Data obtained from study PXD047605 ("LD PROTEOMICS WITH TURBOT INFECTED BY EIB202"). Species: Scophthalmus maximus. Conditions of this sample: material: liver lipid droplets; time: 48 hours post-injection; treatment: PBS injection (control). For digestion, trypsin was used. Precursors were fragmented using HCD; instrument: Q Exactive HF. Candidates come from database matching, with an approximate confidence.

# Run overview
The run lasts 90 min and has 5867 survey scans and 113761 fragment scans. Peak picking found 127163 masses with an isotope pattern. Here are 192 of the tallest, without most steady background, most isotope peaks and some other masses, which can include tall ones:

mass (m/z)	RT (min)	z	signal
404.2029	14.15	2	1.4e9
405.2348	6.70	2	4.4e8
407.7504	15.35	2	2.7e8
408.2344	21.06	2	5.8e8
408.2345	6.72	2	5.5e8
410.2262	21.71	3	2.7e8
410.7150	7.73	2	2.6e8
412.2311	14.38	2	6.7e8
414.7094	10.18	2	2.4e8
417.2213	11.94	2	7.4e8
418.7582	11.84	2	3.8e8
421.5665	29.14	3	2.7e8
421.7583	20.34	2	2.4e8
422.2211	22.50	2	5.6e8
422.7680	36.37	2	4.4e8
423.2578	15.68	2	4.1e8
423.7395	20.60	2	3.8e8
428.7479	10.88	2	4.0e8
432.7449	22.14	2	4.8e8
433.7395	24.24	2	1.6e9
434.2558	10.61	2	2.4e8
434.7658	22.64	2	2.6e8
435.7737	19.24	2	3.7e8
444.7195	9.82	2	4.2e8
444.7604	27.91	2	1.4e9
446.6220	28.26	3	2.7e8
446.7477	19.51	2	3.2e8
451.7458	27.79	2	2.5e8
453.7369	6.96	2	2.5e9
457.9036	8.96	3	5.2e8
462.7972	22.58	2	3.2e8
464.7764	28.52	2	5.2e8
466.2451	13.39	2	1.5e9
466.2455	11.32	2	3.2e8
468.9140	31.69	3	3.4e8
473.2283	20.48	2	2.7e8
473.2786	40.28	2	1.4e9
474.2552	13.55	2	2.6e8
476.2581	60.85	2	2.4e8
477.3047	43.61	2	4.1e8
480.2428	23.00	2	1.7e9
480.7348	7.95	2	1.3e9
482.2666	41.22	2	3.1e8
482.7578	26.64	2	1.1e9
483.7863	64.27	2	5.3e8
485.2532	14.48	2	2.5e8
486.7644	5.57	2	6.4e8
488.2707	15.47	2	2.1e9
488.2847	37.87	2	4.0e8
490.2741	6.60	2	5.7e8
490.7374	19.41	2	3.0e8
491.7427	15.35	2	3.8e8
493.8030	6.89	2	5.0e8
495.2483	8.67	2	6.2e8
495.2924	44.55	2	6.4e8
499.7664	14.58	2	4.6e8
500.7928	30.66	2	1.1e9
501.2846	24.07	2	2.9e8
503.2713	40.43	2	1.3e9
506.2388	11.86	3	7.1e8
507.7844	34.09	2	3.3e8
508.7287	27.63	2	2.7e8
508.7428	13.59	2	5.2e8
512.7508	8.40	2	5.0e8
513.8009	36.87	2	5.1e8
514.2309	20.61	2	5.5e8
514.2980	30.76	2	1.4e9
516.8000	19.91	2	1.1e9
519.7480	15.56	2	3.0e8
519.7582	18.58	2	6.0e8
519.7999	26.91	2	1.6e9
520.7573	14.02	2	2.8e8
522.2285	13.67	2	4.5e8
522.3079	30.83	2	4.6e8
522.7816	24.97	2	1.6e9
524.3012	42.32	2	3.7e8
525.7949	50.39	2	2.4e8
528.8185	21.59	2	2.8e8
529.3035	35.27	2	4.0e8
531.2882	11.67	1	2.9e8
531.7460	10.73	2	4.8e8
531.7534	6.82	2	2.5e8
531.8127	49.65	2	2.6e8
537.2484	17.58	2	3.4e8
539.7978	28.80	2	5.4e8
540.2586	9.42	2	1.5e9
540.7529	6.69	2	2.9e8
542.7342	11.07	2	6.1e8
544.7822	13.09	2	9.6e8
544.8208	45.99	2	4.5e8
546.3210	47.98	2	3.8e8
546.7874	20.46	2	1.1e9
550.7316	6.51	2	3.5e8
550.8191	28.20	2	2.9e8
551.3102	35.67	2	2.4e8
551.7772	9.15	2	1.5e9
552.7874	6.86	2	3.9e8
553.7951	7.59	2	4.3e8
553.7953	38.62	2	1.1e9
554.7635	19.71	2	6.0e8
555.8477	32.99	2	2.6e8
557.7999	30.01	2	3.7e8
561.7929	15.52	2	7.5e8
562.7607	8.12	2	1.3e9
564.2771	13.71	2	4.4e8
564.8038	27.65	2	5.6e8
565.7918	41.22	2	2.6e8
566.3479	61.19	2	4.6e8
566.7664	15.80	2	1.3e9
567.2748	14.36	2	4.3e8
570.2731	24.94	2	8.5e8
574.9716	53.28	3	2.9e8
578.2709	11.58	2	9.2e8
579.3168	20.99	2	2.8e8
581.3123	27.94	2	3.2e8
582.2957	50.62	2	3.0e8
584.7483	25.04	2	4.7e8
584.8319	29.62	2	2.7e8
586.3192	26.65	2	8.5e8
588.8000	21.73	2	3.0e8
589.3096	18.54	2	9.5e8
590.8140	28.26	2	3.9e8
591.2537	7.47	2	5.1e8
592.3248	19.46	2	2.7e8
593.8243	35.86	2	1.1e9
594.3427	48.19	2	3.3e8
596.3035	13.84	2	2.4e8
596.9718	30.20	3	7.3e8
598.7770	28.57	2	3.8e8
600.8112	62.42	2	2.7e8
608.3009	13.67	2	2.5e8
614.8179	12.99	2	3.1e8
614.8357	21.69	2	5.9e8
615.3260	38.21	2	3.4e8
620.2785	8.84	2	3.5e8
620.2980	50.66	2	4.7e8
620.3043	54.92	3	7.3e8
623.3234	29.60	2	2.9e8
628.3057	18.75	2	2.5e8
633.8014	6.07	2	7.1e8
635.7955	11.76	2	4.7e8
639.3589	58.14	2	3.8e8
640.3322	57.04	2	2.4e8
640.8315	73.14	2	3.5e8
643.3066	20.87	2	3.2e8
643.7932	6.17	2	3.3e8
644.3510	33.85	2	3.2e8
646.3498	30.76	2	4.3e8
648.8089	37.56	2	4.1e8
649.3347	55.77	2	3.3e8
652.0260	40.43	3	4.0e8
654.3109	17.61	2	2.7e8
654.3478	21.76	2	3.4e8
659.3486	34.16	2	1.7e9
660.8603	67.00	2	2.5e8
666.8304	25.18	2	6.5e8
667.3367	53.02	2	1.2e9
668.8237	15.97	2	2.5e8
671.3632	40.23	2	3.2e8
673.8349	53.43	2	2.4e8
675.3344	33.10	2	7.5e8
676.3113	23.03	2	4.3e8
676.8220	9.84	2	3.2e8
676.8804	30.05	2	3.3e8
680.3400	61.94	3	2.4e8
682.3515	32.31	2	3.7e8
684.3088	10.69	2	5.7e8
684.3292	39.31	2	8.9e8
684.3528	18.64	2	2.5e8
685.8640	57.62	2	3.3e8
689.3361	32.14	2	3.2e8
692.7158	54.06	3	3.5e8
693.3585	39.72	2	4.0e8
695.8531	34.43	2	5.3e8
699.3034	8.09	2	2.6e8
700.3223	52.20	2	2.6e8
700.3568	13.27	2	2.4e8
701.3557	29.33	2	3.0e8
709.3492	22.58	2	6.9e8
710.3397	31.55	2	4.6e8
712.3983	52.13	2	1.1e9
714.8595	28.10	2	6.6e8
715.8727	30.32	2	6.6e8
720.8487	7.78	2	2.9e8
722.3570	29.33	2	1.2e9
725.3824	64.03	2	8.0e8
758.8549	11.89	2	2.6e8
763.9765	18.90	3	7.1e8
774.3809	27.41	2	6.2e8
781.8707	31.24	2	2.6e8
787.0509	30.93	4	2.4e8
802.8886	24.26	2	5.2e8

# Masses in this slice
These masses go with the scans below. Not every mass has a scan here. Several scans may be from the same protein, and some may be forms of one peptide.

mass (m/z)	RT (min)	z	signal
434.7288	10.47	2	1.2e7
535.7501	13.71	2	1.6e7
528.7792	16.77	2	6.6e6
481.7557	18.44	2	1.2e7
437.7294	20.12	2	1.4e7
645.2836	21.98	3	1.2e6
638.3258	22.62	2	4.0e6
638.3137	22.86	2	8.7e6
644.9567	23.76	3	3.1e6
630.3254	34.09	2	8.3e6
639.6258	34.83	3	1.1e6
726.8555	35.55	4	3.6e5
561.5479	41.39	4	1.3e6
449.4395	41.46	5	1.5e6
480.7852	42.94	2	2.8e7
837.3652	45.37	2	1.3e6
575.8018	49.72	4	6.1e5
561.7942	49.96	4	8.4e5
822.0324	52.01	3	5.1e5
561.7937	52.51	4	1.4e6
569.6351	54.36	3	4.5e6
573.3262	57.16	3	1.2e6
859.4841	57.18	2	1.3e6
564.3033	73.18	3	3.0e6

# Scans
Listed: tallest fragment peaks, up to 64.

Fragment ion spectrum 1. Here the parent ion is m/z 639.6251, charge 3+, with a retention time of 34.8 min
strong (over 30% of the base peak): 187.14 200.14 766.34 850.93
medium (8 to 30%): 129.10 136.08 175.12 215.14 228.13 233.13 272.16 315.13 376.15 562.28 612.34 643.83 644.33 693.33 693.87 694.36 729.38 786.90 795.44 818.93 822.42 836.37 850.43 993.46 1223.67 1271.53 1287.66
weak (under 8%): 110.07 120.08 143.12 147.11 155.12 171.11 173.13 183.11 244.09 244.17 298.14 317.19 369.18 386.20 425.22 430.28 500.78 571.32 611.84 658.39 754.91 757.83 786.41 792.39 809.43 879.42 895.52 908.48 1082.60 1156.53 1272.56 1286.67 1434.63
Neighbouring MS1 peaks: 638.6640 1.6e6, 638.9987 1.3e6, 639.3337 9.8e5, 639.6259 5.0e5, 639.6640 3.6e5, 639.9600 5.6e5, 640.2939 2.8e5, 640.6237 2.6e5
Leading candidate: NLGTPYDYNSVMHYSR (near certain, 99%)
Protein: Metalloendopeptidase (F2P81_005013, A0A6A4T800)
Peak annotations: 110.07 (imm H) | 136.08 (imm Y) | 175.12 (y1) | 200.14 (a2) | 228.13 (b2) | 272.16 (internal-LGT) | 369.18 (b4-17) | 376.15 (internal-PYD) | 386.20 (b4) | 425.22 (y3) | 562.28 (y4) | 757.83 (y12-17^2+) | 766.34 (y12^2+) | 792.39 (y6) | 836.37 (y14-18^2+) | 879.42 (y7) | 993.46 (y8) | 1156.53 (y9) | 1271.53 (y10) | 1434.63 (y11)

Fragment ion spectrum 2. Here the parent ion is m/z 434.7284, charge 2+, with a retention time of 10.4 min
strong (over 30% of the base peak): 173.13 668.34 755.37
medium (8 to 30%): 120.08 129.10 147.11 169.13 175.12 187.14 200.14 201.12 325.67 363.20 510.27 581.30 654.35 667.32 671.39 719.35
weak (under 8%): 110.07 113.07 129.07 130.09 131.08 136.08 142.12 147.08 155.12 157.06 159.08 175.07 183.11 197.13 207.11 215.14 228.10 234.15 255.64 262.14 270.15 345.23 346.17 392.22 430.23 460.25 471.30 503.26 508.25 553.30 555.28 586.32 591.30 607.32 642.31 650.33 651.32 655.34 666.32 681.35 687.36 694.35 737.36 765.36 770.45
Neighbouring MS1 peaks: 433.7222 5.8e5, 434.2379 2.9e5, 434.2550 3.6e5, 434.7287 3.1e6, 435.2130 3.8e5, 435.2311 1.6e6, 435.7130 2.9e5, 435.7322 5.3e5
Leading candidate: ISSAFSTR (very likely, 95%)
Protein: Metalloendopeptidase (F2P81_005013, A0A6A4T800)
Peak annotations: 120.08 (imm F) | 131.08 (internal-SA-28) | 147.08 (internal-SS-28) | 157.06 (internal-SS-18) | 159.08 (internal-SA) | 173.13 (a2) | 175.07 (internal-SS) | 175.12 (y1) | 183.11 (b2-18) | 201.12 (b2) | 255.64 (y4^2+) | 270.15 (b3-18) | 325.67 (y6-18^2+) | 346.17 (y3-17) | 363.20 (y3) | 510.27 (y4) | 581.30 (y5) | 650.33 (y6-18) | 668.34 (y6) | 737.36 (y7-18) | 755.37 (y7)

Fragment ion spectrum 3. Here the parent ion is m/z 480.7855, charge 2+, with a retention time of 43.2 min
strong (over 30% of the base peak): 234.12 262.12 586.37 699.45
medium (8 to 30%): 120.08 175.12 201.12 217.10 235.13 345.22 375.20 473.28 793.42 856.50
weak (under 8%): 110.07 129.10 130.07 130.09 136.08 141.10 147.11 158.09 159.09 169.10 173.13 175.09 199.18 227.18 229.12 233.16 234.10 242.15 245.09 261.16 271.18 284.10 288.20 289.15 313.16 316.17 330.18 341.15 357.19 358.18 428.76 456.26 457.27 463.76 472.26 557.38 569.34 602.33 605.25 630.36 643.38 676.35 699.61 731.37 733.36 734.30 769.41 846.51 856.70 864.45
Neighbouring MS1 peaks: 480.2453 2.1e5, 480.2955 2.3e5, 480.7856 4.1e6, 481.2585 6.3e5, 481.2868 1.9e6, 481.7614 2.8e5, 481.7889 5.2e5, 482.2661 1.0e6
Leading candidate: NFIIQGLR (near certain, 99%)
Protein: Metalloendopeptidase (F2P81_005013, A0A6A4T800)
Peak annotations: 120.08 (imm F) | 158.09 (y1-17) | 175.12 (y1) | 199.18 (internal-II-28) | 227.18 (internal-II) | 233.16 (internal-FI-28) | 234.12 (a2) | 242.15 (internal-IQ) | 245.09 (b2-17) | 261.16 (internal-FI) | 262.12 (b2) | 271.18 (y2-17) | 288.20 (y2) | 345.22 (y3) | 357.19 (b3-18) | 358.18 (b3-17) | 375.20 (b3) | 456.26 (y4-17) | 473.28 (y4) | 569.34 (y5-17) | 586.37 (y5) | 699.45 (y6)

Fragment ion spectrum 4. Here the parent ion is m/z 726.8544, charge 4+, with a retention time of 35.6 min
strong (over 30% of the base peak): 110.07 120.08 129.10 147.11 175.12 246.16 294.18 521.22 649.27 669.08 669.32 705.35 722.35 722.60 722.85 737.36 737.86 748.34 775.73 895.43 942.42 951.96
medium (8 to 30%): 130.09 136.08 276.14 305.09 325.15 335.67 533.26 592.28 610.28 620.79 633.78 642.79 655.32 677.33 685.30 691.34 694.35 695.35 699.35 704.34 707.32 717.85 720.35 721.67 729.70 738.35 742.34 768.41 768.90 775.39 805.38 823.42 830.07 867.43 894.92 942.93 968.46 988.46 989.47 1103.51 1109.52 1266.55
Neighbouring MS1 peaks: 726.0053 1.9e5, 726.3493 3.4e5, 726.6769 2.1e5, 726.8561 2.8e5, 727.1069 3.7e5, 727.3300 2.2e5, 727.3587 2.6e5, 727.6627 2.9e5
Leading candidate: SGC(cam)LYHGTVQHELLHALGFNHEQTR (very likely, 90%)
Protein: Metalloendopeptidase (F2P81_005013, A0A6A4T800)
Peak annotations: 110.07 (imm H) | 120.08 (imm F) | 136.08 (imm Y) | 175.12 (y1) | 305.09 (b3) | 335.67 (y5^2+) | 533.26 (y4) | 620.79 (b11^2+) | 655.32 (y11^2+) | 685.30 (b12^2+) | 722.35 (prec-18^4+) | 722.60 (prec-17^4+) | 722.85 (prec-17^4+ iso1) | 729.70 (y19^3+) | 768.41 (y13^2+) | 775.39 (y20^3+) | 867.43 (y22^3+) | 988.46 (y8) | 1103.51 (b10) | 1109.52 (b20-17^2+)
Likely co-fragmented peptide: GPQLYHMDPSGTFVQC(cam)DAR (3+, m/z 726.99): 246.16 (y2) | 521.22 (y4) | 649.27 (y5) | 748.34 (y6) | 942.42 (b8)

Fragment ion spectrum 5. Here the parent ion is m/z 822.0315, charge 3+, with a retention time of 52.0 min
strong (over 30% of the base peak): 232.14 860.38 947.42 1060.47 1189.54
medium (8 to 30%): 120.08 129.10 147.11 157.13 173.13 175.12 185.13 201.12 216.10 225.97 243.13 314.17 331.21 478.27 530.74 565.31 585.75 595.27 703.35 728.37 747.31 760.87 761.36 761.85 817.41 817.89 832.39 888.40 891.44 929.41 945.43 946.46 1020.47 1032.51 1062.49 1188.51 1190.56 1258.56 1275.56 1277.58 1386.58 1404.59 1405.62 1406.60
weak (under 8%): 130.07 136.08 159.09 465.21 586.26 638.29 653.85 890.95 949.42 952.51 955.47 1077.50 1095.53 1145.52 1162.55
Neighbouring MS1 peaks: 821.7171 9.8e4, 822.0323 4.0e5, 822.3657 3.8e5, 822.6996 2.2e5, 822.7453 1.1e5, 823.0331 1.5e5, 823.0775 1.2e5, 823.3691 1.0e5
Leading candidate: SSDRDWLSIESQN(deam)GC(cam)YSFVGR (near certain, 98%)
Protein: Metalloendopeptidase (F2P81_005013, A0A6A4T800)
Peak annotations: 120.08 (imm F) | 136.08 (imm Y) | 159.09 (imm W) | 173.13 (internal-LS-28) | 175.12 (y1) | 201.12 (internal-LS) | 216.10 (internal-SQ) | 232.14 (y2) | 243.13 (internal-IE) | 331.21 (y3) | 465.21 (b8-18^2+) | 478.27 (y4) | 565.31 (y5) | 585.75 (y10-18^2+) | 595.27 (b10^2+) | 728.37 (y6) | 747.31 (b6) | 832.39 (a7) | 860.38 (b7) | 888.40 (y7) | 929.41 (b8-18) | 945.43 (y8) | 947.42 (b8) | 1060.47 (y9) | 1145.52 (y19^2+) | 1188.51 (y10) | 1189.54 (b10) | 1258.56 (b11-18) | 1275.56 (y11) | 1386.58 (y12-18) | 1404.59 (y12)

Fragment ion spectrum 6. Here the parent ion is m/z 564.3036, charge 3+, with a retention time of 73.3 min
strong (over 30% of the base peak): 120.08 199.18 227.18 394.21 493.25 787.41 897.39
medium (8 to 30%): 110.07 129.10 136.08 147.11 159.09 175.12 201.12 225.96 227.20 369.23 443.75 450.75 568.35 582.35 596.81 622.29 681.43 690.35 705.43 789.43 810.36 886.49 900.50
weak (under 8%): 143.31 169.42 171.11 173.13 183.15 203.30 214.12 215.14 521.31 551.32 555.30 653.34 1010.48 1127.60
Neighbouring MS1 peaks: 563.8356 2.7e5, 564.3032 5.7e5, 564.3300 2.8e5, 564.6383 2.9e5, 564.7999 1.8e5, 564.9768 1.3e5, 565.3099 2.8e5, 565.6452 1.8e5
Leading candidate: ILLQNVISGMEGNFR (near certain, 99%)
Protein: Metalloendopeptidase (F2P81_005013, A0A6A4T800)
Peak annotations: 120.08 (imm F) | 173.13 (internal-IS-28) | 175.12 (y1) | 199.18 (a2) | 201.12 (internal-IS) | 214.12 (internal-NV) | 227.18 (b2) | 493.25 (y4) | 582.35 (b5) | 622.29 (y5) | 681.43 (b6) | 810.36 (y7) | 897.39 (y8) | 1010.48 (y9)

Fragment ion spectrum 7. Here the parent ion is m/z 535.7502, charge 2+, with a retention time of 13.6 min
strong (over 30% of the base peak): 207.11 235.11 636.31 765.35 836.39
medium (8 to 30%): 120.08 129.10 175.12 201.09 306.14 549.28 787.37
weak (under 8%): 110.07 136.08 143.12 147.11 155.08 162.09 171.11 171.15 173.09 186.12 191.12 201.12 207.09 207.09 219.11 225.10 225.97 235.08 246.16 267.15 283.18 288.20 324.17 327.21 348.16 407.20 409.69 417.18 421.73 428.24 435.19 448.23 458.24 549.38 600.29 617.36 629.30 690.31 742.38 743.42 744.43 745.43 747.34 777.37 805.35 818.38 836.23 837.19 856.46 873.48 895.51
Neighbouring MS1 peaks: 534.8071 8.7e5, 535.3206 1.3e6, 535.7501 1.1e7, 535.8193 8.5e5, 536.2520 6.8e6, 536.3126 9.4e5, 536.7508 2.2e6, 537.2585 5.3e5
Leading candidate: SFAESTC(cam)IR (near certain, 99%)
Protein: Metalloendopeptidase (F2P81_005013, A0A6A4T800)
Peak annotations: 120.08 (imm F) | 173.09 (internal-AE-28) | 175.12 (y1) | 191.12 (internal-FA-28) | 201.09 (internal-AE) | 207.11 (a2) | 219.11 (internal-FA) | 235.11 (b2) | 288.20 (y2) | 306.14 (b3) | 348.16 (internal-FAE) | 409.69 (y7-18^2+) | 417.18 (b4-18) | 435.19 (b4) | 448.23 (y3) | 549.28 (y4) | 636.31 (y5) | 747.34 (y6-18) | 765.35 (y6) | 818.38 (y7-18) | 836.39 (y7)

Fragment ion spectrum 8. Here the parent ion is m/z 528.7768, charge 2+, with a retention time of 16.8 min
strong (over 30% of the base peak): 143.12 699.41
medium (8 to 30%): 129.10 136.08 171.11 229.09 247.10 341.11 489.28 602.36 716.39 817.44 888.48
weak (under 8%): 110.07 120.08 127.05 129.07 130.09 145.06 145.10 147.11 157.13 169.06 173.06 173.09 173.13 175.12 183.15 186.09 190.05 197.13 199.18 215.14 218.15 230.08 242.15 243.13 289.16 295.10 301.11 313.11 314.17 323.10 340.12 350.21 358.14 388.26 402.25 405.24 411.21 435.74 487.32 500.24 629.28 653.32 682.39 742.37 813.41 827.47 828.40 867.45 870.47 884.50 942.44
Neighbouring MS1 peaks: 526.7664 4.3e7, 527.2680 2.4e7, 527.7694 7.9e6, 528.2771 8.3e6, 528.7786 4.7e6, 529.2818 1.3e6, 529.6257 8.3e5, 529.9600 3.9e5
Leading candidate: GN(deam)GQPLSLNR (near certain, 98%)
Protein: Metalloendopeptidase (F2P81_005013, A0A6A4T800)
Peak annotations: 145.06 (a2) | 173.06 (b2) | 175.12 (y1) | 186.09 (internal-GQ) | 230.08 (b3) | 289.16 (y2) | 301.11 (internal-N(deam)GQ) | 340.12 (b4-18) | 341.11 (b4-17) | 350.21 (y6^2+) | 358.14 (b4) | 402.25 (y3) | 405.24 (y7-18^2+) | 489.28 (y4) | 602.36 (y5) | 682.39 (y6-17) | 699.41 (y6) | 827.47 (y7) | 884.50 (y8)

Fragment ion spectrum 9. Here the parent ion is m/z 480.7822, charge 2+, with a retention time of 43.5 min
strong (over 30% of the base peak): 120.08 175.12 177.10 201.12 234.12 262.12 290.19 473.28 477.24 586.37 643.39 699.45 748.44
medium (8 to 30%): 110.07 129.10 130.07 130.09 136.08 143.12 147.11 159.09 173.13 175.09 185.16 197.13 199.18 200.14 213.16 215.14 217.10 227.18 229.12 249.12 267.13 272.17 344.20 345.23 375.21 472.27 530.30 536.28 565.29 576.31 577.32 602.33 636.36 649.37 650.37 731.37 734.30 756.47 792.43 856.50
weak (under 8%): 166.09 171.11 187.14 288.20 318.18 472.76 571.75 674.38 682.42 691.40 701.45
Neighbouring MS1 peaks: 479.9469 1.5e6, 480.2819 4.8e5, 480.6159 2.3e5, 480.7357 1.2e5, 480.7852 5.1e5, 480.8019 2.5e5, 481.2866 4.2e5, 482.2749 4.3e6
Same precursor as scan 3 and at about the same time. The peaks in common include scan 3's b2, b3, y1, y2, y3, y4, y5 and y6.
Leading candidate: NFIIQGLR (very likely, 90%)
Protein: Metalloendopeptidase (F2P81_005013, A0A6A4T800)
Peak annotations: 120.08 (imm F) | 175.12 (y1) | 234.12 (a2) | 262.12 (b2) | 288.20 (y2) | 345.23 (y3) | 375.21 (b3) | 472.27 (prec-17^2+) | 473.28 (y4) | 586.37 (y5) | 682.42 (y6-17) | 699.45 (y6)

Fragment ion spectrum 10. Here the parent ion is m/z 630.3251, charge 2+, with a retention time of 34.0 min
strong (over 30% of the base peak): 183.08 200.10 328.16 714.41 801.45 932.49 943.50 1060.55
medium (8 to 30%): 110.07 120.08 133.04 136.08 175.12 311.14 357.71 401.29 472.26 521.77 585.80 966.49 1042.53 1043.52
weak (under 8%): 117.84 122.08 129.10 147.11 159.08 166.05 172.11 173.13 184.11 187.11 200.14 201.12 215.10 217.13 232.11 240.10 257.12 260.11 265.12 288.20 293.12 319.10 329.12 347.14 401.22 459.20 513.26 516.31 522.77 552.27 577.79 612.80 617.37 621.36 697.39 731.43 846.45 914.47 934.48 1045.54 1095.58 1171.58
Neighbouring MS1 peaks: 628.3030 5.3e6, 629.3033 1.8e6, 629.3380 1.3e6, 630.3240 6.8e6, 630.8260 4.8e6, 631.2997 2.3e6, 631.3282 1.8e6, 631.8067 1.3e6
Leading candidate: AQQMSPTDILR (near certain, 99%)
Protein: Metalloendopeptidase (F2P81_005013, A0A6A4T800)
Peak annotations: 172.11 (a2) | 175.12 (y1) | 183.08 (b2-17) | 200.10 (b2) | 232.11 (internal-QM-28) | 257.12 (internal-QQ) | 260.11 (internal-QM) | 288.20 (y2) | 311.14 (b3-17) | 328.16 (b3) | 347.14 (internal-QMS) | 357.71 (y6^2+) | 401.22 (y7^2+) | 401.29 (y3) | 459.20 (b4) | 521.77 (y9-18^2+) | 585.80 (y10-18^2+) | 617.37 (y5) | 697.39 (y6-17) | 714.41 (y6) | 801.45 (y7) | 932.49 (y8) | 1042.53 (y9-18) | 1043.52 (y9-17) | 1060.55 (y9) | 1171.58 (y10-17)
Likely co-fragmented peptide: TGC(cam)PDC(cam)LLLGR (2+, m/z 631.31): 159.08 (b2) | 319.10 (b3) | 731.43 (y6) | 846.45 (y7) | 943.50 (y8)

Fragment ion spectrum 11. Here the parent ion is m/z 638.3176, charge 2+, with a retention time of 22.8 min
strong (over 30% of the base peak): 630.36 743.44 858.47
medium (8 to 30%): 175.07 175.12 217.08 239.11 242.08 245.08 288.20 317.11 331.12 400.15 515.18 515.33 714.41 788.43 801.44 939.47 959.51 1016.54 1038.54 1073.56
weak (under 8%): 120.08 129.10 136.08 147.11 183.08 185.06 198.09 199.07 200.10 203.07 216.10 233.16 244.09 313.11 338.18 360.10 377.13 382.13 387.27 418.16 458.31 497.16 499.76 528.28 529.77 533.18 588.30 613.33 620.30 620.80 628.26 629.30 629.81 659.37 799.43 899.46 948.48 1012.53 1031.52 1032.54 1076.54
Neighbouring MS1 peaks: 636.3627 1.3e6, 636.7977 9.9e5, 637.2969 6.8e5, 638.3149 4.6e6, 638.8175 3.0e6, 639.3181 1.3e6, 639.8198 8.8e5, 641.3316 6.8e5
Leading candidate: DSGGTDINGAVLR selected as M+1 (very likely, 90%)
Peak annotations: 175.07 (a2) | 175.12 (y1) | 185.06 (b2-18) | 198.09 (internal-GGT-18) | 203.07 (b2) | 216.10 (internal-GGT) | 242.08 (b3-18) | 288.20 (y2) | 317.11 (b4) | 331.12 (internal-GGTD) | 387.27 (y3) | 400.15 (b5-18) | 418.16 (b5) | 458.31 (y4) | 499.76 (y10-17^2+) | 515.18 (b6-18) | 515.33 (y5) | 528.28 (y11-17^2+) | 533.18 (b6) | 628.26 (b7-18)

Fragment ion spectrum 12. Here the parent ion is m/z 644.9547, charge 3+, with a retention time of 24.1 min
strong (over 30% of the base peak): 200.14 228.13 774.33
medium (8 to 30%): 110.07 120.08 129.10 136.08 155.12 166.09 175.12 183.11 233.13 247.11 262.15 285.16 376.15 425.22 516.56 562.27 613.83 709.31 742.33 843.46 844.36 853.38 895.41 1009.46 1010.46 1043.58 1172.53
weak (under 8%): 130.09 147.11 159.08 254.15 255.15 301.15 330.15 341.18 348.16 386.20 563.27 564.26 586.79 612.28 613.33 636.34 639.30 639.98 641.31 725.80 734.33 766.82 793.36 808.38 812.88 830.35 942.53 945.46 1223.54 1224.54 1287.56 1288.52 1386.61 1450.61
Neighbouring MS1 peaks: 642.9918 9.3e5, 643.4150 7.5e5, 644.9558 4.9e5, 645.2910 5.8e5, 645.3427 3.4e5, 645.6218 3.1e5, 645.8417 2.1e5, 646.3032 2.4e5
Against scan 1, this peptide measures about 15.99 Da heavier. Recurring here: that scan's b2, b4, y1, y3 and y4. Shifted by that mass: scan 1's y6 to 808.38, y7 to 895.41, y8 to 1009.46, y9 to 1172.53, y11 to 1450.61.
Leading candidate: NLGTPYDYNSVM(ox)HYSR (near certain, 99%)
Protein: Metalloendopeptidase (F2P81_005013, A0A6A4T800)
Peak annotations: 110.07 (imm H) | 136.08 (imm Y) | 159.08 (internal-GT) | 175.12 (y1) | 200.14 (a2) | 228.13 (b2) | 247.11 (internal-VM(ox)) | 262.15 (y2) | 285.16 (b3) | 301.15 (internal-NSV) | 376.15 (internal-PYD) | 386.20 (b4) | 425.22 (y3) | 562.27 (y4) | 709.31 (y5) | 725.80 (y11^2+) | 774.33 (y12^2+) | 808.38 (y6) | 844.36 (y14-18^2+) | 853.38 (y14^2+) | 895.41 (y7) | 945.46 (y8-64) | 1009.46 (y8) | 1172.53 (y9) | 1224.54 (b11) | 1287.56 (y10) | 1386.61 (y11-64) | 1450.61 (y11)

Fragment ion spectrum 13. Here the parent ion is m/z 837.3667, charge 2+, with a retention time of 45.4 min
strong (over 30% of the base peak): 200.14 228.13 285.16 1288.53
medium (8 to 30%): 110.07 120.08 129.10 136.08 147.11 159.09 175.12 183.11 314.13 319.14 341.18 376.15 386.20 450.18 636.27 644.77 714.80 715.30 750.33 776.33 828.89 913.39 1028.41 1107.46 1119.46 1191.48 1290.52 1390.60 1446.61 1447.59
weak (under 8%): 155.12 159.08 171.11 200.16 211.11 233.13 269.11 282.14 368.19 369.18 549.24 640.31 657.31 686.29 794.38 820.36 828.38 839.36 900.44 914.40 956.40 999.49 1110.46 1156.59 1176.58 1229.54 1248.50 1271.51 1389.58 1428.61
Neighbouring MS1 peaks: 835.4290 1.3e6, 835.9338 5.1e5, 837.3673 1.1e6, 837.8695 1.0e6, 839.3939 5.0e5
Compared with scan 1, the neutral mass is about 243.13 Da lighter. Shared peaks include that scan's b2 and b4. Shifted by that mass: that scan's y4 to 319.14 (y2 here), y6 to 549.24 (y4 here), y7 to 636.27 (y5 here), y8 to 750.33 (y6 here), y9 to 913.39 (y7 here).
Leading candidate: NLGTPYDYNSVMHY (near certain, 99%)
Protein: Metalloendopeptidase (F2P81_005013, A0A6A4T800)
Peak annotations: 110.07 (imm H) | 136.08 (imm Y) | 159.08 (internal-GT) | 171.11 (internal-LG) | 200.14 (a2) | 211.11 (b2-17) | 228.13 (b2) | 269.11 (internal-MH) | 285.16 (b3) | 319.14 (y2) | 368.19 (b4-18) | 369.18 (b4-17) | 376.15 (internal-PYD) | 386.20 (b4) | 450.18 (y3) | 549.24 (y4) | 636.27 (y5) | 644.77 (y10^2+) | 686.29 (y11-18^2+) | 714.80 (y12-18^2+) | 715.30 (y12-17^2+) | 750.33 (y6) | 913.39 (y7) | 1028.41 (y8) | 1107.46 (b10-18) | 1191.48 (y9) | 1271.51 (y10-17) | 1288.53 (y10) | 1389.58 (y11) | 1428.61 (y12-18) | 1446.61 (y12)

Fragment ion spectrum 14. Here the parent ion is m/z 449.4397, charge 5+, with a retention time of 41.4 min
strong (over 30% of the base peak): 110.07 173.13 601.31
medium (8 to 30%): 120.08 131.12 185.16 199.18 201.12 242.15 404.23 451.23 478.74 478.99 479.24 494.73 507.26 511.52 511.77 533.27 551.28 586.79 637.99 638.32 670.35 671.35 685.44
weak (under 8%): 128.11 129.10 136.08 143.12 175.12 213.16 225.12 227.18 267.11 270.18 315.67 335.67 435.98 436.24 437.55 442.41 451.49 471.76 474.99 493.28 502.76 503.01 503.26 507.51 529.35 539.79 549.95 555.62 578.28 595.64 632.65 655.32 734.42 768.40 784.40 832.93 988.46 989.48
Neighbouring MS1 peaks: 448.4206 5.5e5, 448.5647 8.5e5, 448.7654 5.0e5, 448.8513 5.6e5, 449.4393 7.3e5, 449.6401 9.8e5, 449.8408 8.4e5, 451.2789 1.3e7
Leading candidate: SIIQHELLHALGFNHEQTR (near certain, 99%)
Protein: Metalloendopeptidase (F2P81_005013, A0A6A4T800)
Peak annotations: 110.07 (imm H) | 120.08 (imm F) | 173.13 (a2) | 175.12 (y1) | 199.18 (internal-II-28) | 201.12 (b2) | 227.18 (internal-II) | 242.15 (internal-IQ) | 267.11 (internal-HE) | 335.67 (y5^2+) | 404.23 (y3) | 493.28 (internal-HELL) | 494.73 (y8^2+) | 533.27 (y4) | 551.28 (y9^2+) | 555.62 (y14^3+) | 578.28 (y10-17^2+) | 586.79 (y10^2+) | 601.31 (y15^3+) | 655.32 (y11^2+) | 768.40 (y13^2+) | 832.93 (y14^2+) | 988.46 (y8)

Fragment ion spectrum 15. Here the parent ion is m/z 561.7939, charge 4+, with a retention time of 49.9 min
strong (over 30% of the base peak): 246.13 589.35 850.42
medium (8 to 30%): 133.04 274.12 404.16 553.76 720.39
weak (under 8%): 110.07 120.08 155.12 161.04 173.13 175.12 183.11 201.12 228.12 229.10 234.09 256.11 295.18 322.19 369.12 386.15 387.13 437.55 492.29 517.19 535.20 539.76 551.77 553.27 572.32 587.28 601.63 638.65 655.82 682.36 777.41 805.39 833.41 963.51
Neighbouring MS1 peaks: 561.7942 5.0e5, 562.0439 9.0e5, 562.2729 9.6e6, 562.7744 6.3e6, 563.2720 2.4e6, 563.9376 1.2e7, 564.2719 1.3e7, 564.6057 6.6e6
Compared with scan 14, this peptide measures about 0.98 Da heavier. Shared peaks include that scan's b2 and y1. Moved by the same mass, divided by the ion's charge: that scan's y9^2+ to 551.77, y10^2+ to 587.28, y11^2+ to 655.82, y14^2+ to 833.41, y15^3+ to 601.63.
Leading candidate: SIIQHELLHALGFN(deam)HEQTR (likely, 65%); alternatively SIIQHELLHALGFNHEQ(deam)TR (long shot, 5%)
Protein: Metalloendopeptidase (F2P81_005013, A0A6A4T800), if the peptide is right
Peak annotations for the leading candidate: 110.07 (imm H) | 120.08 (imm F) | 173.13 (a2) | 175.12 (y1) | 183.11 (b2-18) | 201.12 (b2) | 437.55 (y11^3+) | 551.77 (y9^2+) | 587.28 (y10^2+) | 601.63 (y15^3+) | 655.82 (y11^2+) | 833.41 (y14^2+)

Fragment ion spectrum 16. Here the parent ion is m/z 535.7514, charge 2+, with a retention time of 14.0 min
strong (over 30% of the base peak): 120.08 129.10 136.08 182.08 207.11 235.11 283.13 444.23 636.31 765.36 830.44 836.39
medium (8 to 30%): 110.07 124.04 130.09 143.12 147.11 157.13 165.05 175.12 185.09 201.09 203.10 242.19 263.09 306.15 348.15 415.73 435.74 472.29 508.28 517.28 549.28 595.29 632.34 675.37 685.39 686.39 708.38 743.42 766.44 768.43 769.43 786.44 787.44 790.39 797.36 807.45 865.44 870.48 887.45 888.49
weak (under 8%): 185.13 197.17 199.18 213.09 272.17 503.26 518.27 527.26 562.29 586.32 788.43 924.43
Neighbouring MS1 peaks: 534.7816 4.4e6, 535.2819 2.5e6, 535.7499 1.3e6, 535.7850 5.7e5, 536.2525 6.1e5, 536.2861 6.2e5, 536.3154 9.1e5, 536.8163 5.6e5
The same precursor as scan 7 and at about the same time. Shared peaks include scan 7's b2, b3, y1, y4, y5, y6 and y7.
Leading candidate: SFAESTC(cam)IR (near certain, 99%)
Protein: Metalloendopeptidase (F2P81_005013, A0A6A4T800)
Peak annotations: 120.08 (imm F) | 175.12 (y1) | 207.11 (a2) | 235.11 (b2) | 306.15 (b3) | 348.15 (internal-FAE) | 549.28 (y4) | 636.31 (y5) | 765.36 (y6) | 836.39 (y7)
Likely co-fragmented peptide: IAPDLTAQDK (2+, m/z 536.29): 147.11 (y1) | 185.13 (b2) | 562.29 (y5) | 675.37 (y6) | 790.39 (y7) | 887.45 (y8)

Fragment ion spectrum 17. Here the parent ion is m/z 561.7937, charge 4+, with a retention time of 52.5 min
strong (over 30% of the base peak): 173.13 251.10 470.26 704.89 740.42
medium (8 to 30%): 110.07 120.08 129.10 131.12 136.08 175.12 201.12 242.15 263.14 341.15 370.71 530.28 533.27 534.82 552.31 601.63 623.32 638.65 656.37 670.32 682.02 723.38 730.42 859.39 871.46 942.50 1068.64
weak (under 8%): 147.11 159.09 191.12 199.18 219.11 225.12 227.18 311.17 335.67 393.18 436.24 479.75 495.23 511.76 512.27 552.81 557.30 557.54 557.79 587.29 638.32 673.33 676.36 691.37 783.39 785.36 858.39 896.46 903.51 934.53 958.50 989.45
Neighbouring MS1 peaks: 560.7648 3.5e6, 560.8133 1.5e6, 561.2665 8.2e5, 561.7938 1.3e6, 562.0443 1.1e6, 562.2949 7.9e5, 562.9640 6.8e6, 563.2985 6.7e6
Compared with scan 14, this peptide measures about 0.98 Da heavier. Shared peaks include scan 14's b2, y1, y4 and y5^2+. Shifted by that mass, divided by the ion's charge: scan 14's y8 to 989.45, y8^2+ to 495.23, y10^2+ to 587.29, y15^3+ to 601.63.
Leading candidate: SIIQHELLHALGFN(deam)HEQTR (near certain, 99%)
Protein: Metalloendopeptidase (F2P81_005013, A0A6A4T800)
Peak annotations: 110.07 (imm H) | 120.08 (imm F) | 173.13 (a2) | 175.12 (y1) | 201.12 (b2) | 242.15 (internal-ALG) | 335.67 (y5^2+) | 393.18 (y6^2+) | 495.23 (y8^2+) | 533.27 (y4) | 557.30 (prec-18^4+) | 557.54 (prec-17^4+) | 557.79 (prec-17^4+ iso1) | 587.29 (y10^2+) | 601.63 (y15^3+) | 670.32 (y5) | 682.02 (y17^3+) | 730.42 (b13^2+) | 785.36 (y6) | 934.53 (b8) | 989.45 (y8)

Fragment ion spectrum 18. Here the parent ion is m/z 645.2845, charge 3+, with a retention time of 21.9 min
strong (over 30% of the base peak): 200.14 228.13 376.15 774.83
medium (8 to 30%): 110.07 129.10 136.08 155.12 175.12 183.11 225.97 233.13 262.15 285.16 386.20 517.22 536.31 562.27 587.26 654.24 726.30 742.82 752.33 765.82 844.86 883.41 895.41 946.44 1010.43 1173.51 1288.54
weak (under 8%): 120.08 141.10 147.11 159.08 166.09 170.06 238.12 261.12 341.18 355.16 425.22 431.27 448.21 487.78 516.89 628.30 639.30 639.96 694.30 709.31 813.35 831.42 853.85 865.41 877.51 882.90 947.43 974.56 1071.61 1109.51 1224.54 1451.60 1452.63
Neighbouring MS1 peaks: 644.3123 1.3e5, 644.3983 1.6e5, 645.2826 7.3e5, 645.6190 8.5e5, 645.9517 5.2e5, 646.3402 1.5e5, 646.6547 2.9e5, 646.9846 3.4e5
Against scan 12, the neutral mass is about 0.99 Da heavier. Shared peaks include that scan's b3, b4, y1, y2, y3, y4, y5 and y7. Moved by the same mass, divided by the ion's charge: scan 12's y8 to 1010.43, y9 to 1173.51, y10 to 1288.54, y11 to 1451.60, y11^2+ to 726.30.
Leading candidate: NLGTPYDYN(deam)SVM(ox)HYSR (near certain, 99%)
Protein: Metalloendopeptidase (F2P81_005013, A0A6A4T800)
Peak annotations: 110.07 (imm H) | 136.08 (imm Y) | 159.08 (internal-GT) | 175.12 (y1) | 200.14 (a2) | 228.13 (b2) | 233.13 (internal-PY-28) | 261.12 (internal-PY) | 262.15 (y2) | 285.16 (b3) | 355.16 (y5^2+) | 376.15 (internal-PYD) | 386.20 (b4) | 425.22 (y3) | 448.21 (y7^2+) | 562.27 (y4) | 587.26 (y9^2+) | 628.30 (b6-18) | 654.24 (internal-PYDYN(deam)) | 694.30 (y11-64^2+) | 709.31 (y5) | 726.30 (y11^2+) | 742.82 (y12-64^2+) | 765.82 (y12-18^2+) | 774.83 (y12^2+) | 831.42 (y7-64) | 844.86 (y14-18^2+) | 853.85 (y14^2+) | 895.41 (y7) | 946.44 (y8-64) | 1010.43 (y8) | 1173.51 (y9) | 1224.54 (y10-64) | 1288.54 (y10) | 1451.60 (y11)

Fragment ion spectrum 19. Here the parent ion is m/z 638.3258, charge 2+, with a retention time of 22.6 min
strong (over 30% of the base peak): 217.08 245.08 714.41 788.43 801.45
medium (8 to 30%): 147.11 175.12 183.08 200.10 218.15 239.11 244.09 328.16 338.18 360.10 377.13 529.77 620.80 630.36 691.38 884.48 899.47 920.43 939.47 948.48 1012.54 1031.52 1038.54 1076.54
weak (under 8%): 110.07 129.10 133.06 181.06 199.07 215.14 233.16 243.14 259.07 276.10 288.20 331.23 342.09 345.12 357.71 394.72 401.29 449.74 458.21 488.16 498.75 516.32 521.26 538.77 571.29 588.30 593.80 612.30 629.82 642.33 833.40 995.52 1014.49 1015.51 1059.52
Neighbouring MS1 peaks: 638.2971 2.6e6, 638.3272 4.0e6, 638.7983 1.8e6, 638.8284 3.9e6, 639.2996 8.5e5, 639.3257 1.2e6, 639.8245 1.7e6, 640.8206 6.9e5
Against scan 10, this peptide measures about 16.00 Da heavier. The peaks in common include scan 10's b2, b3, y1, y2, y3, y6, y6^2+ and y7. Shifted by that mass: that scan's y8 to 948.48, y9 to 1076.54.
Leading candidate: AQQM(ox)SPTDILR (very likely, 90%)
Protein: Metalloendopeptidase (F2P81_005013, A0A6A4T800)
Peak annotations: 175.12 (y1) | 183.08 (b2-17) | 200.10 (b2) | 288.20 (y2) | 328.16 (b3) | 357.71 (y6^2+) | 401.29 (y3) | 516.32 (y4) | 529.77 (y9-18^2+) | 538.77 (y9^2+) | 593.80 (y10-18^2+) | 714.41 (y6) | 801.45 (y7) | 884.48 (y8-64) | 948.48 (y8) | 1012.54 (y9-64) | 1059.52 (y9-17) | 1076.54 (y9)

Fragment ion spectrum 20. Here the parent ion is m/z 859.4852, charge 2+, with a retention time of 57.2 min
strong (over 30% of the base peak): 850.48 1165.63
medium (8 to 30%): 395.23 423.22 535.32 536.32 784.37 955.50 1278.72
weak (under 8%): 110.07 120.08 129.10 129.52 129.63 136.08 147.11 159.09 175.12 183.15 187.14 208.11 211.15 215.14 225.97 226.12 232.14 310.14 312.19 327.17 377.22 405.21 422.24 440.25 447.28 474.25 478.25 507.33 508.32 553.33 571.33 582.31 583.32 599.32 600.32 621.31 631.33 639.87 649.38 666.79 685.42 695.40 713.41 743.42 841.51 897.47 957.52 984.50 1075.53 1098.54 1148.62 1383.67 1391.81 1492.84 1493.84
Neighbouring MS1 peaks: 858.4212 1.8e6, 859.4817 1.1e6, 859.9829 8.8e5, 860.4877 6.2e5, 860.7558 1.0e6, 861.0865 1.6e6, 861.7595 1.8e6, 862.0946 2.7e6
Leading candidate: QPTIIPIPDNNVAIGR (near certain, 99%)
Protein: Metalloendopeptidase (F2P81_005013, A0A6A4T800)
Peak annotations: 175.12 (y1) | 183.15 (internal-IP-28) | 187.14 (internal-TI-28) | 208.11 (b2-18) | 211.15 (internal-IP) | 215.14 (internal-TI) | 226.12 (b2) | 232.14 (y2) | 310.14 (b3-17) | 312.19 (internal-PTI) | 327.17 (b3) | 422.24 (b4-18) | 423.22 (b4-17) | 440.25 (b4) | 478.25 (y9^2+) | 535.32 (b5-18) | 536.32 (b5-17) | 553.33 (b5) | 583.32 (y11^2+) | 639.87 (y12^2+) | 743.42 (y7) | 850.48 (prec-18^2+) | 955.50 (y9) | 957.52 (b9-18) | 1148.62 (y11-17) | 1165.63 (y11) | 1278.72 (y12) | 1391.81 (y13) | 1492.84 (y14) | 1493.84 (y14 iso1)

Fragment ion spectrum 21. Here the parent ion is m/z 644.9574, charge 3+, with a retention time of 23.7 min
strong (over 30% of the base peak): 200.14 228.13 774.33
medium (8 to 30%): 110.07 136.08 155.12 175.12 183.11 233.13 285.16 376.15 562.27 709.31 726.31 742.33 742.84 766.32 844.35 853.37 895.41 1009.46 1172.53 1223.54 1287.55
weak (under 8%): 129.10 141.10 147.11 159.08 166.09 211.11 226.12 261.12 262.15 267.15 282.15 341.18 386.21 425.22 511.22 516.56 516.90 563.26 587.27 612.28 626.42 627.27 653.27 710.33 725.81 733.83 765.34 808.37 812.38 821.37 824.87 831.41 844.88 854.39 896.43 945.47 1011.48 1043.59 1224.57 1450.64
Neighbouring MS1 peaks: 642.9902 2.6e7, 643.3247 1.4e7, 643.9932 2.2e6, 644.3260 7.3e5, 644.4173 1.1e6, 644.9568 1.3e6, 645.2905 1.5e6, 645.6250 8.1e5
The same precursor as scan 12 and at about the same time. The peaks in common include scan 12's y6, y7, y8, y9, y10, y11^2+, y12^2+ and y14^2+.
Leading candidate: NLGTPYDYNSVM(ox)HYSR (near certain, 99%)
Protein: Metalloendopeptidase (F2P81_005013, A0A6A4T800)
Peak annotations: 110.07 (imm H) | 136.08 (imm Y) | 159.08 (internal-GT) | 175.12 (y1) | 200.14 (a2) | 211.11 (b2-17) | 228.13 (b2) | 233.13 (internal-PY-28) | 261.12 (internal-PY) | 262.15 (y2) | 267.15 (b3-18) | 285.16 (b3) | 376.15 (internal-PYD) | 386.21 (b4) | 425.22 (y3) | 562.27 (y4) | 709.31 (y5) | 725.81 (y11^2+) | 726.31 (y11^2+ iso1) | 742.33 (y12-64^2+) | 742.84 (y12-64^2+ iso1) | 765.34 (y12-18^2+) | 774.33 (y12^2+) | 808.37 (y6) | 821.37 (y14-64^2+) | 824.87 (y13^2+) | 831.41 (y7-64) | 844.35 (y14-18^2+) | 853.37 (y14^2+) | 895.41 (y7) | 1009.46 (y8) | 1172.53 (y9) | 1223.54 (y10-64) | 1224.57 (b11) | 1287.55 (y10)

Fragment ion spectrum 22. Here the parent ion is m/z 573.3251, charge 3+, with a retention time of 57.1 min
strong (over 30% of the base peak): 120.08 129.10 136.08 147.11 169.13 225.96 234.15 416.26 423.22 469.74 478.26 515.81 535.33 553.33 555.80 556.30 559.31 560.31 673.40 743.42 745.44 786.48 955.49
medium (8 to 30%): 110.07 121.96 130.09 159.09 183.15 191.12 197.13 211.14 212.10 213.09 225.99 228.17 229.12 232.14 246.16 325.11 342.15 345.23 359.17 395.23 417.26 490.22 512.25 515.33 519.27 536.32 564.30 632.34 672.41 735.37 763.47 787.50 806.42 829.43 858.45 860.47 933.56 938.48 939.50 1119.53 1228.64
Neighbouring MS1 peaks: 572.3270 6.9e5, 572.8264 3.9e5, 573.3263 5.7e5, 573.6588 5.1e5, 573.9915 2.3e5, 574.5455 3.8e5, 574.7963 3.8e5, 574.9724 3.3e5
The same neutral mass as scan 20, in a different charge state and at about the same time. Shared peaks include that scan's b5, y2, y7, y9 and y9^2+.
Leading candidate: QPTIIPIPDNNVAIGR (near certain, 99%)
Protein: Metalloendopeptidase (F2P81_005013, A0A6A4T800)
Peak annotations: 232.14 (y2) | 345.23 (y3) | 416.26 (y4) | 423.22 (b4-17) | 469.74 (y9-17^2+) | 478.26 (y9^2+) | 515.33 (y5) | 535.33 (b5-18) | 536.32 (b5-17) | 553.33 (b5) | 743.42 (y7) | 763.47 (b7) | 858.45 (y8) | 938.48 (y9-17) | 955.49 (y9)

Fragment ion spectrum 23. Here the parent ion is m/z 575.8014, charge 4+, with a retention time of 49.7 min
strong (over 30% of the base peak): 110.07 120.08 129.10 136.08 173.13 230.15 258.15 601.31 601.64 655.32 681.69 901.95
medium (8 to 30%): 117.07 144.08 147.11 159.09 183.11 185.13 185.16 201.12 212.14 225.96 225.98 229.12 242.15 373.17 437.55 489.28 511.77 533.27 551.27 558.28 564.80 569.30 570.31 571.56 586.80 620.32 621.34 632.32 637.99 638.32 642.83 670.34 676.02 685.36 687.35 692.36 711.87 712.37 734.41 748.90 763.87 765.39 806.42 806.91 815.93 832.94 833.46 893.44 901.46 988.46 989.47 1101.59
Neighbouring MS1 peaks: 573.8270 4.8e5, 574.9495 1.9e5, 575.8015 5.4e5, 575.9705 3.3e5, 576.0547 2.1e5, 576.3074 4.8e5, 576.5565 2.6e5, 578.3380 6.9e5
Leading candidate: (cam)-SIIQHELLHALGFNHEQTR (long shot, 25%); alternatively SIIQH(cam)ELLHALGFNHEQTR (long shot, 20%)
Protein: Metalloendopeptidase (F2P81_005013, A0A6A4T800), if the peptide is right
Peak annotations for the leading candidate: 110.07 (imm H) | 117.07 (a1) | 120.08 (imm F) | 185.13 (internal-AL) | 230.15 (a2) | 242.15 (internal-IQ) | 258.15 (b2) | 533.27 (y4) | 551.27 (y9^2+) | 564.80 (b9^2+) | 571.56 (prec-17^4+) | 586.80 (y10^2+) | 601.31 (y15^3+) | 655.32 (y11^2+) | 681.69 (y17^3+) | 711.87 (y12^2+) | 712.37 (y12^2+ iso1) | 765.39 (b6) | 815.93 (b14^2+) | 832.94 (y14^2+) | 901.46 (y15^2+) | 988.46 (y8)

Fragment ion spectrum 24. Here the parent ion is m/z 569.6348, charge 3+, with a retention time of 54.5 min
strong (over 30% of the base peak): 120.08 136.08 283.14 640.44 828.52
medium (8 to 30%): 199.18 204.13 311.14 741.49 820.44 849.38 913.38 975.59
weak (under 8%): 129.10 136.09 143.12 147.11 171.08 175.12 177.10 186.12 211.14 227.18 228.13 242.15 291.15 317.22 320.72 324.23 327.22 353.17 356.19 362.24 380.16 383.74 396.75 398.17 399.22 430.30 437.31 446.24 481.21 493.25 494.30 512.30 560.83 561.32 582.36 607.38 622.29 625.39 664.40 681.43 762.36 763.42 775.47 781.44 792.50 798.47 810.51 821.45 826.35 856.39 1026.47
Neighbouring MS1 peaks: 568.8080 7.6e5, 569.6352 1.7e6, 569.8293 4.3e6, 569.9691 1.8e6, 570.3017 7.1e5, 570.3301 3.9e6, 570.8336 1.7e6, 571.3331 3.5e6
Against scan 6, this peptide measures about 15.99 Da heavier. The peaks in common include scan 6's b2, b5, b6, y1, y4 and y5. Shifted by that mass: that scan's y7 to 826.35, y8 to 913.38, y9 to 1026.47.
Leading candidate: ILLQNVISGM(ox)EGNFR (near certain, 99%)
Protein: Metalloendopeptidase (F2P81_005013, A0A6A4T800)
Peak annotations: 120.08 (imm F) | 175.12 (y1) | 199.18 (a2) | 227.18 (b2) | 493.25 (y4) | 582.36 (b5) | 622.29 (y5) | 664.40 (b6-17) | 681.43 (b6) | 762.36 (y7-64) | 826.35 (y7) | 849.38 (y8-64) | 913.38 (y8) | 1026.47 (y9)

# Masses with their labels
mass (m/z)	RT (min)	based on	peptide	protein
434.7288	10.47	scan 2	ISSAFSTR	Metalloendopeptidase (A0A6A4T800)
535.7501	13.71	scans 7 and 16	SFAESTC(cam)IR	Metalloendopeptidase (A0A6A4T800)
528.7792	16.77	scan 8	GN(deam)GQPLSLNR	Metalloendopeptidase (A0A6A4T800)
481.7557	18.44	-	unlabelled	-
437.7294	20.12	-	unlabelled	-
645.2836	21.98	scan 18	NLGTPYDYN(deam)SVM(ox)HYSR	Metalloendopeptidase (A0A6A4T800)
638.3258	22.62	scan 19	AQQM(ox)SPTDILR	Metalloendopeptidase (A0A6A4T800)
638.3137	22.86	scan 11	DSGGTDINGAVLR selected as M+1	-
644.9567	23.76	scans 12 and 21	NLGTPYDYNSVM(ox)HYSR	Metalloendopeptidase (A0A6A4T800)
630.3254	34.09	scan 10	AQQMSPTDILR	Metalloendopeptidase (A0A6A4T800)
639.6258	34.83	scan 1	NLGTPYDYNSVMHYSR	Metalloendopeptidase (A0A6A4T800)
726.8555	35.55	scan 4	SGC(cam)LYHGTVQHELLHALGFNHEQTR	Metalloendopeptidase (A0A6A4T800)
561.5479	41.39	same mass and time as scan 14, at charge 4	SIIQHELLHALGFNHEQTR	Metalloendopeptidase (A0A6A4T800)
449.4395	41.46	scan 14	SIIQHELLHALGFNHEQTR	Metalloendopeptidase (A0A6A4T800)
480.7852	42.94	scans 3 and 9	NFIIQGLR	Metalloendopeptidase (A0A6A4T800)
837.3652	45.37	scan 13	NLGTPYDYNSVMHY	Metalloendopeptidase (A0A6A4T800)
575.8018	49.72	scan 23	(cam)-SIIQHELLHALGFNHEQTR (only a guess)	Metalloendopeptidase (A0A6A4T800), if the peptide is right
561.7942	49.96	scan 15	SIIQHELLHALGFN(deam)HEQTR (uncertain)	Metalloendopeptidase (A0A6A4T800), if the peptide is right
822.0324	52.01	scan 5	SSDRDWLSIESQN(deam)GC(cam)YSFVGR	Metalloendopeptidase (A0A6A4T800)
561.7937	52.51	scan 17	SIIQHELLHALGFN(deam)HEQTR	Metalloendopeptidase (A0A6A4T800)
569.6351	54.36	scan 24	ILLQNVISGM(ox)EGNFR	Metalloendopeptidase (A0A6A4T800)
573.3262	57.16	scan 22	QPTIIPIPDNNVAIGR	Metalloendopeptidase (A0A6A4T800)
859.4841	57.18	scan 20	QPTIIPIPDNNVAIGR	Metalloendopeptidase (A0A6A4T800)
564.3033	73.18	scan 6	ILLQNVISGMEGNFR	Metalloendopeptidase (A0A6A4T800)

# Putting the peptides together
- Scans 1, 2, 3, 4, 5, 6, 7, 8, 9, 10, 12, 13, 14, 16, 17, 18, 19, 20, 21, 22 and 24: 12 peptides of Metalloendopeptidase (F2P81_005013, A0A6A4T800). These scans cover residues 100-107, 110-126, 154-163, 170-188, 197-211, 217-232, 240-266, 375-395 and 407-431 of its 526 residues. Scans 15 and 23 may belong here too.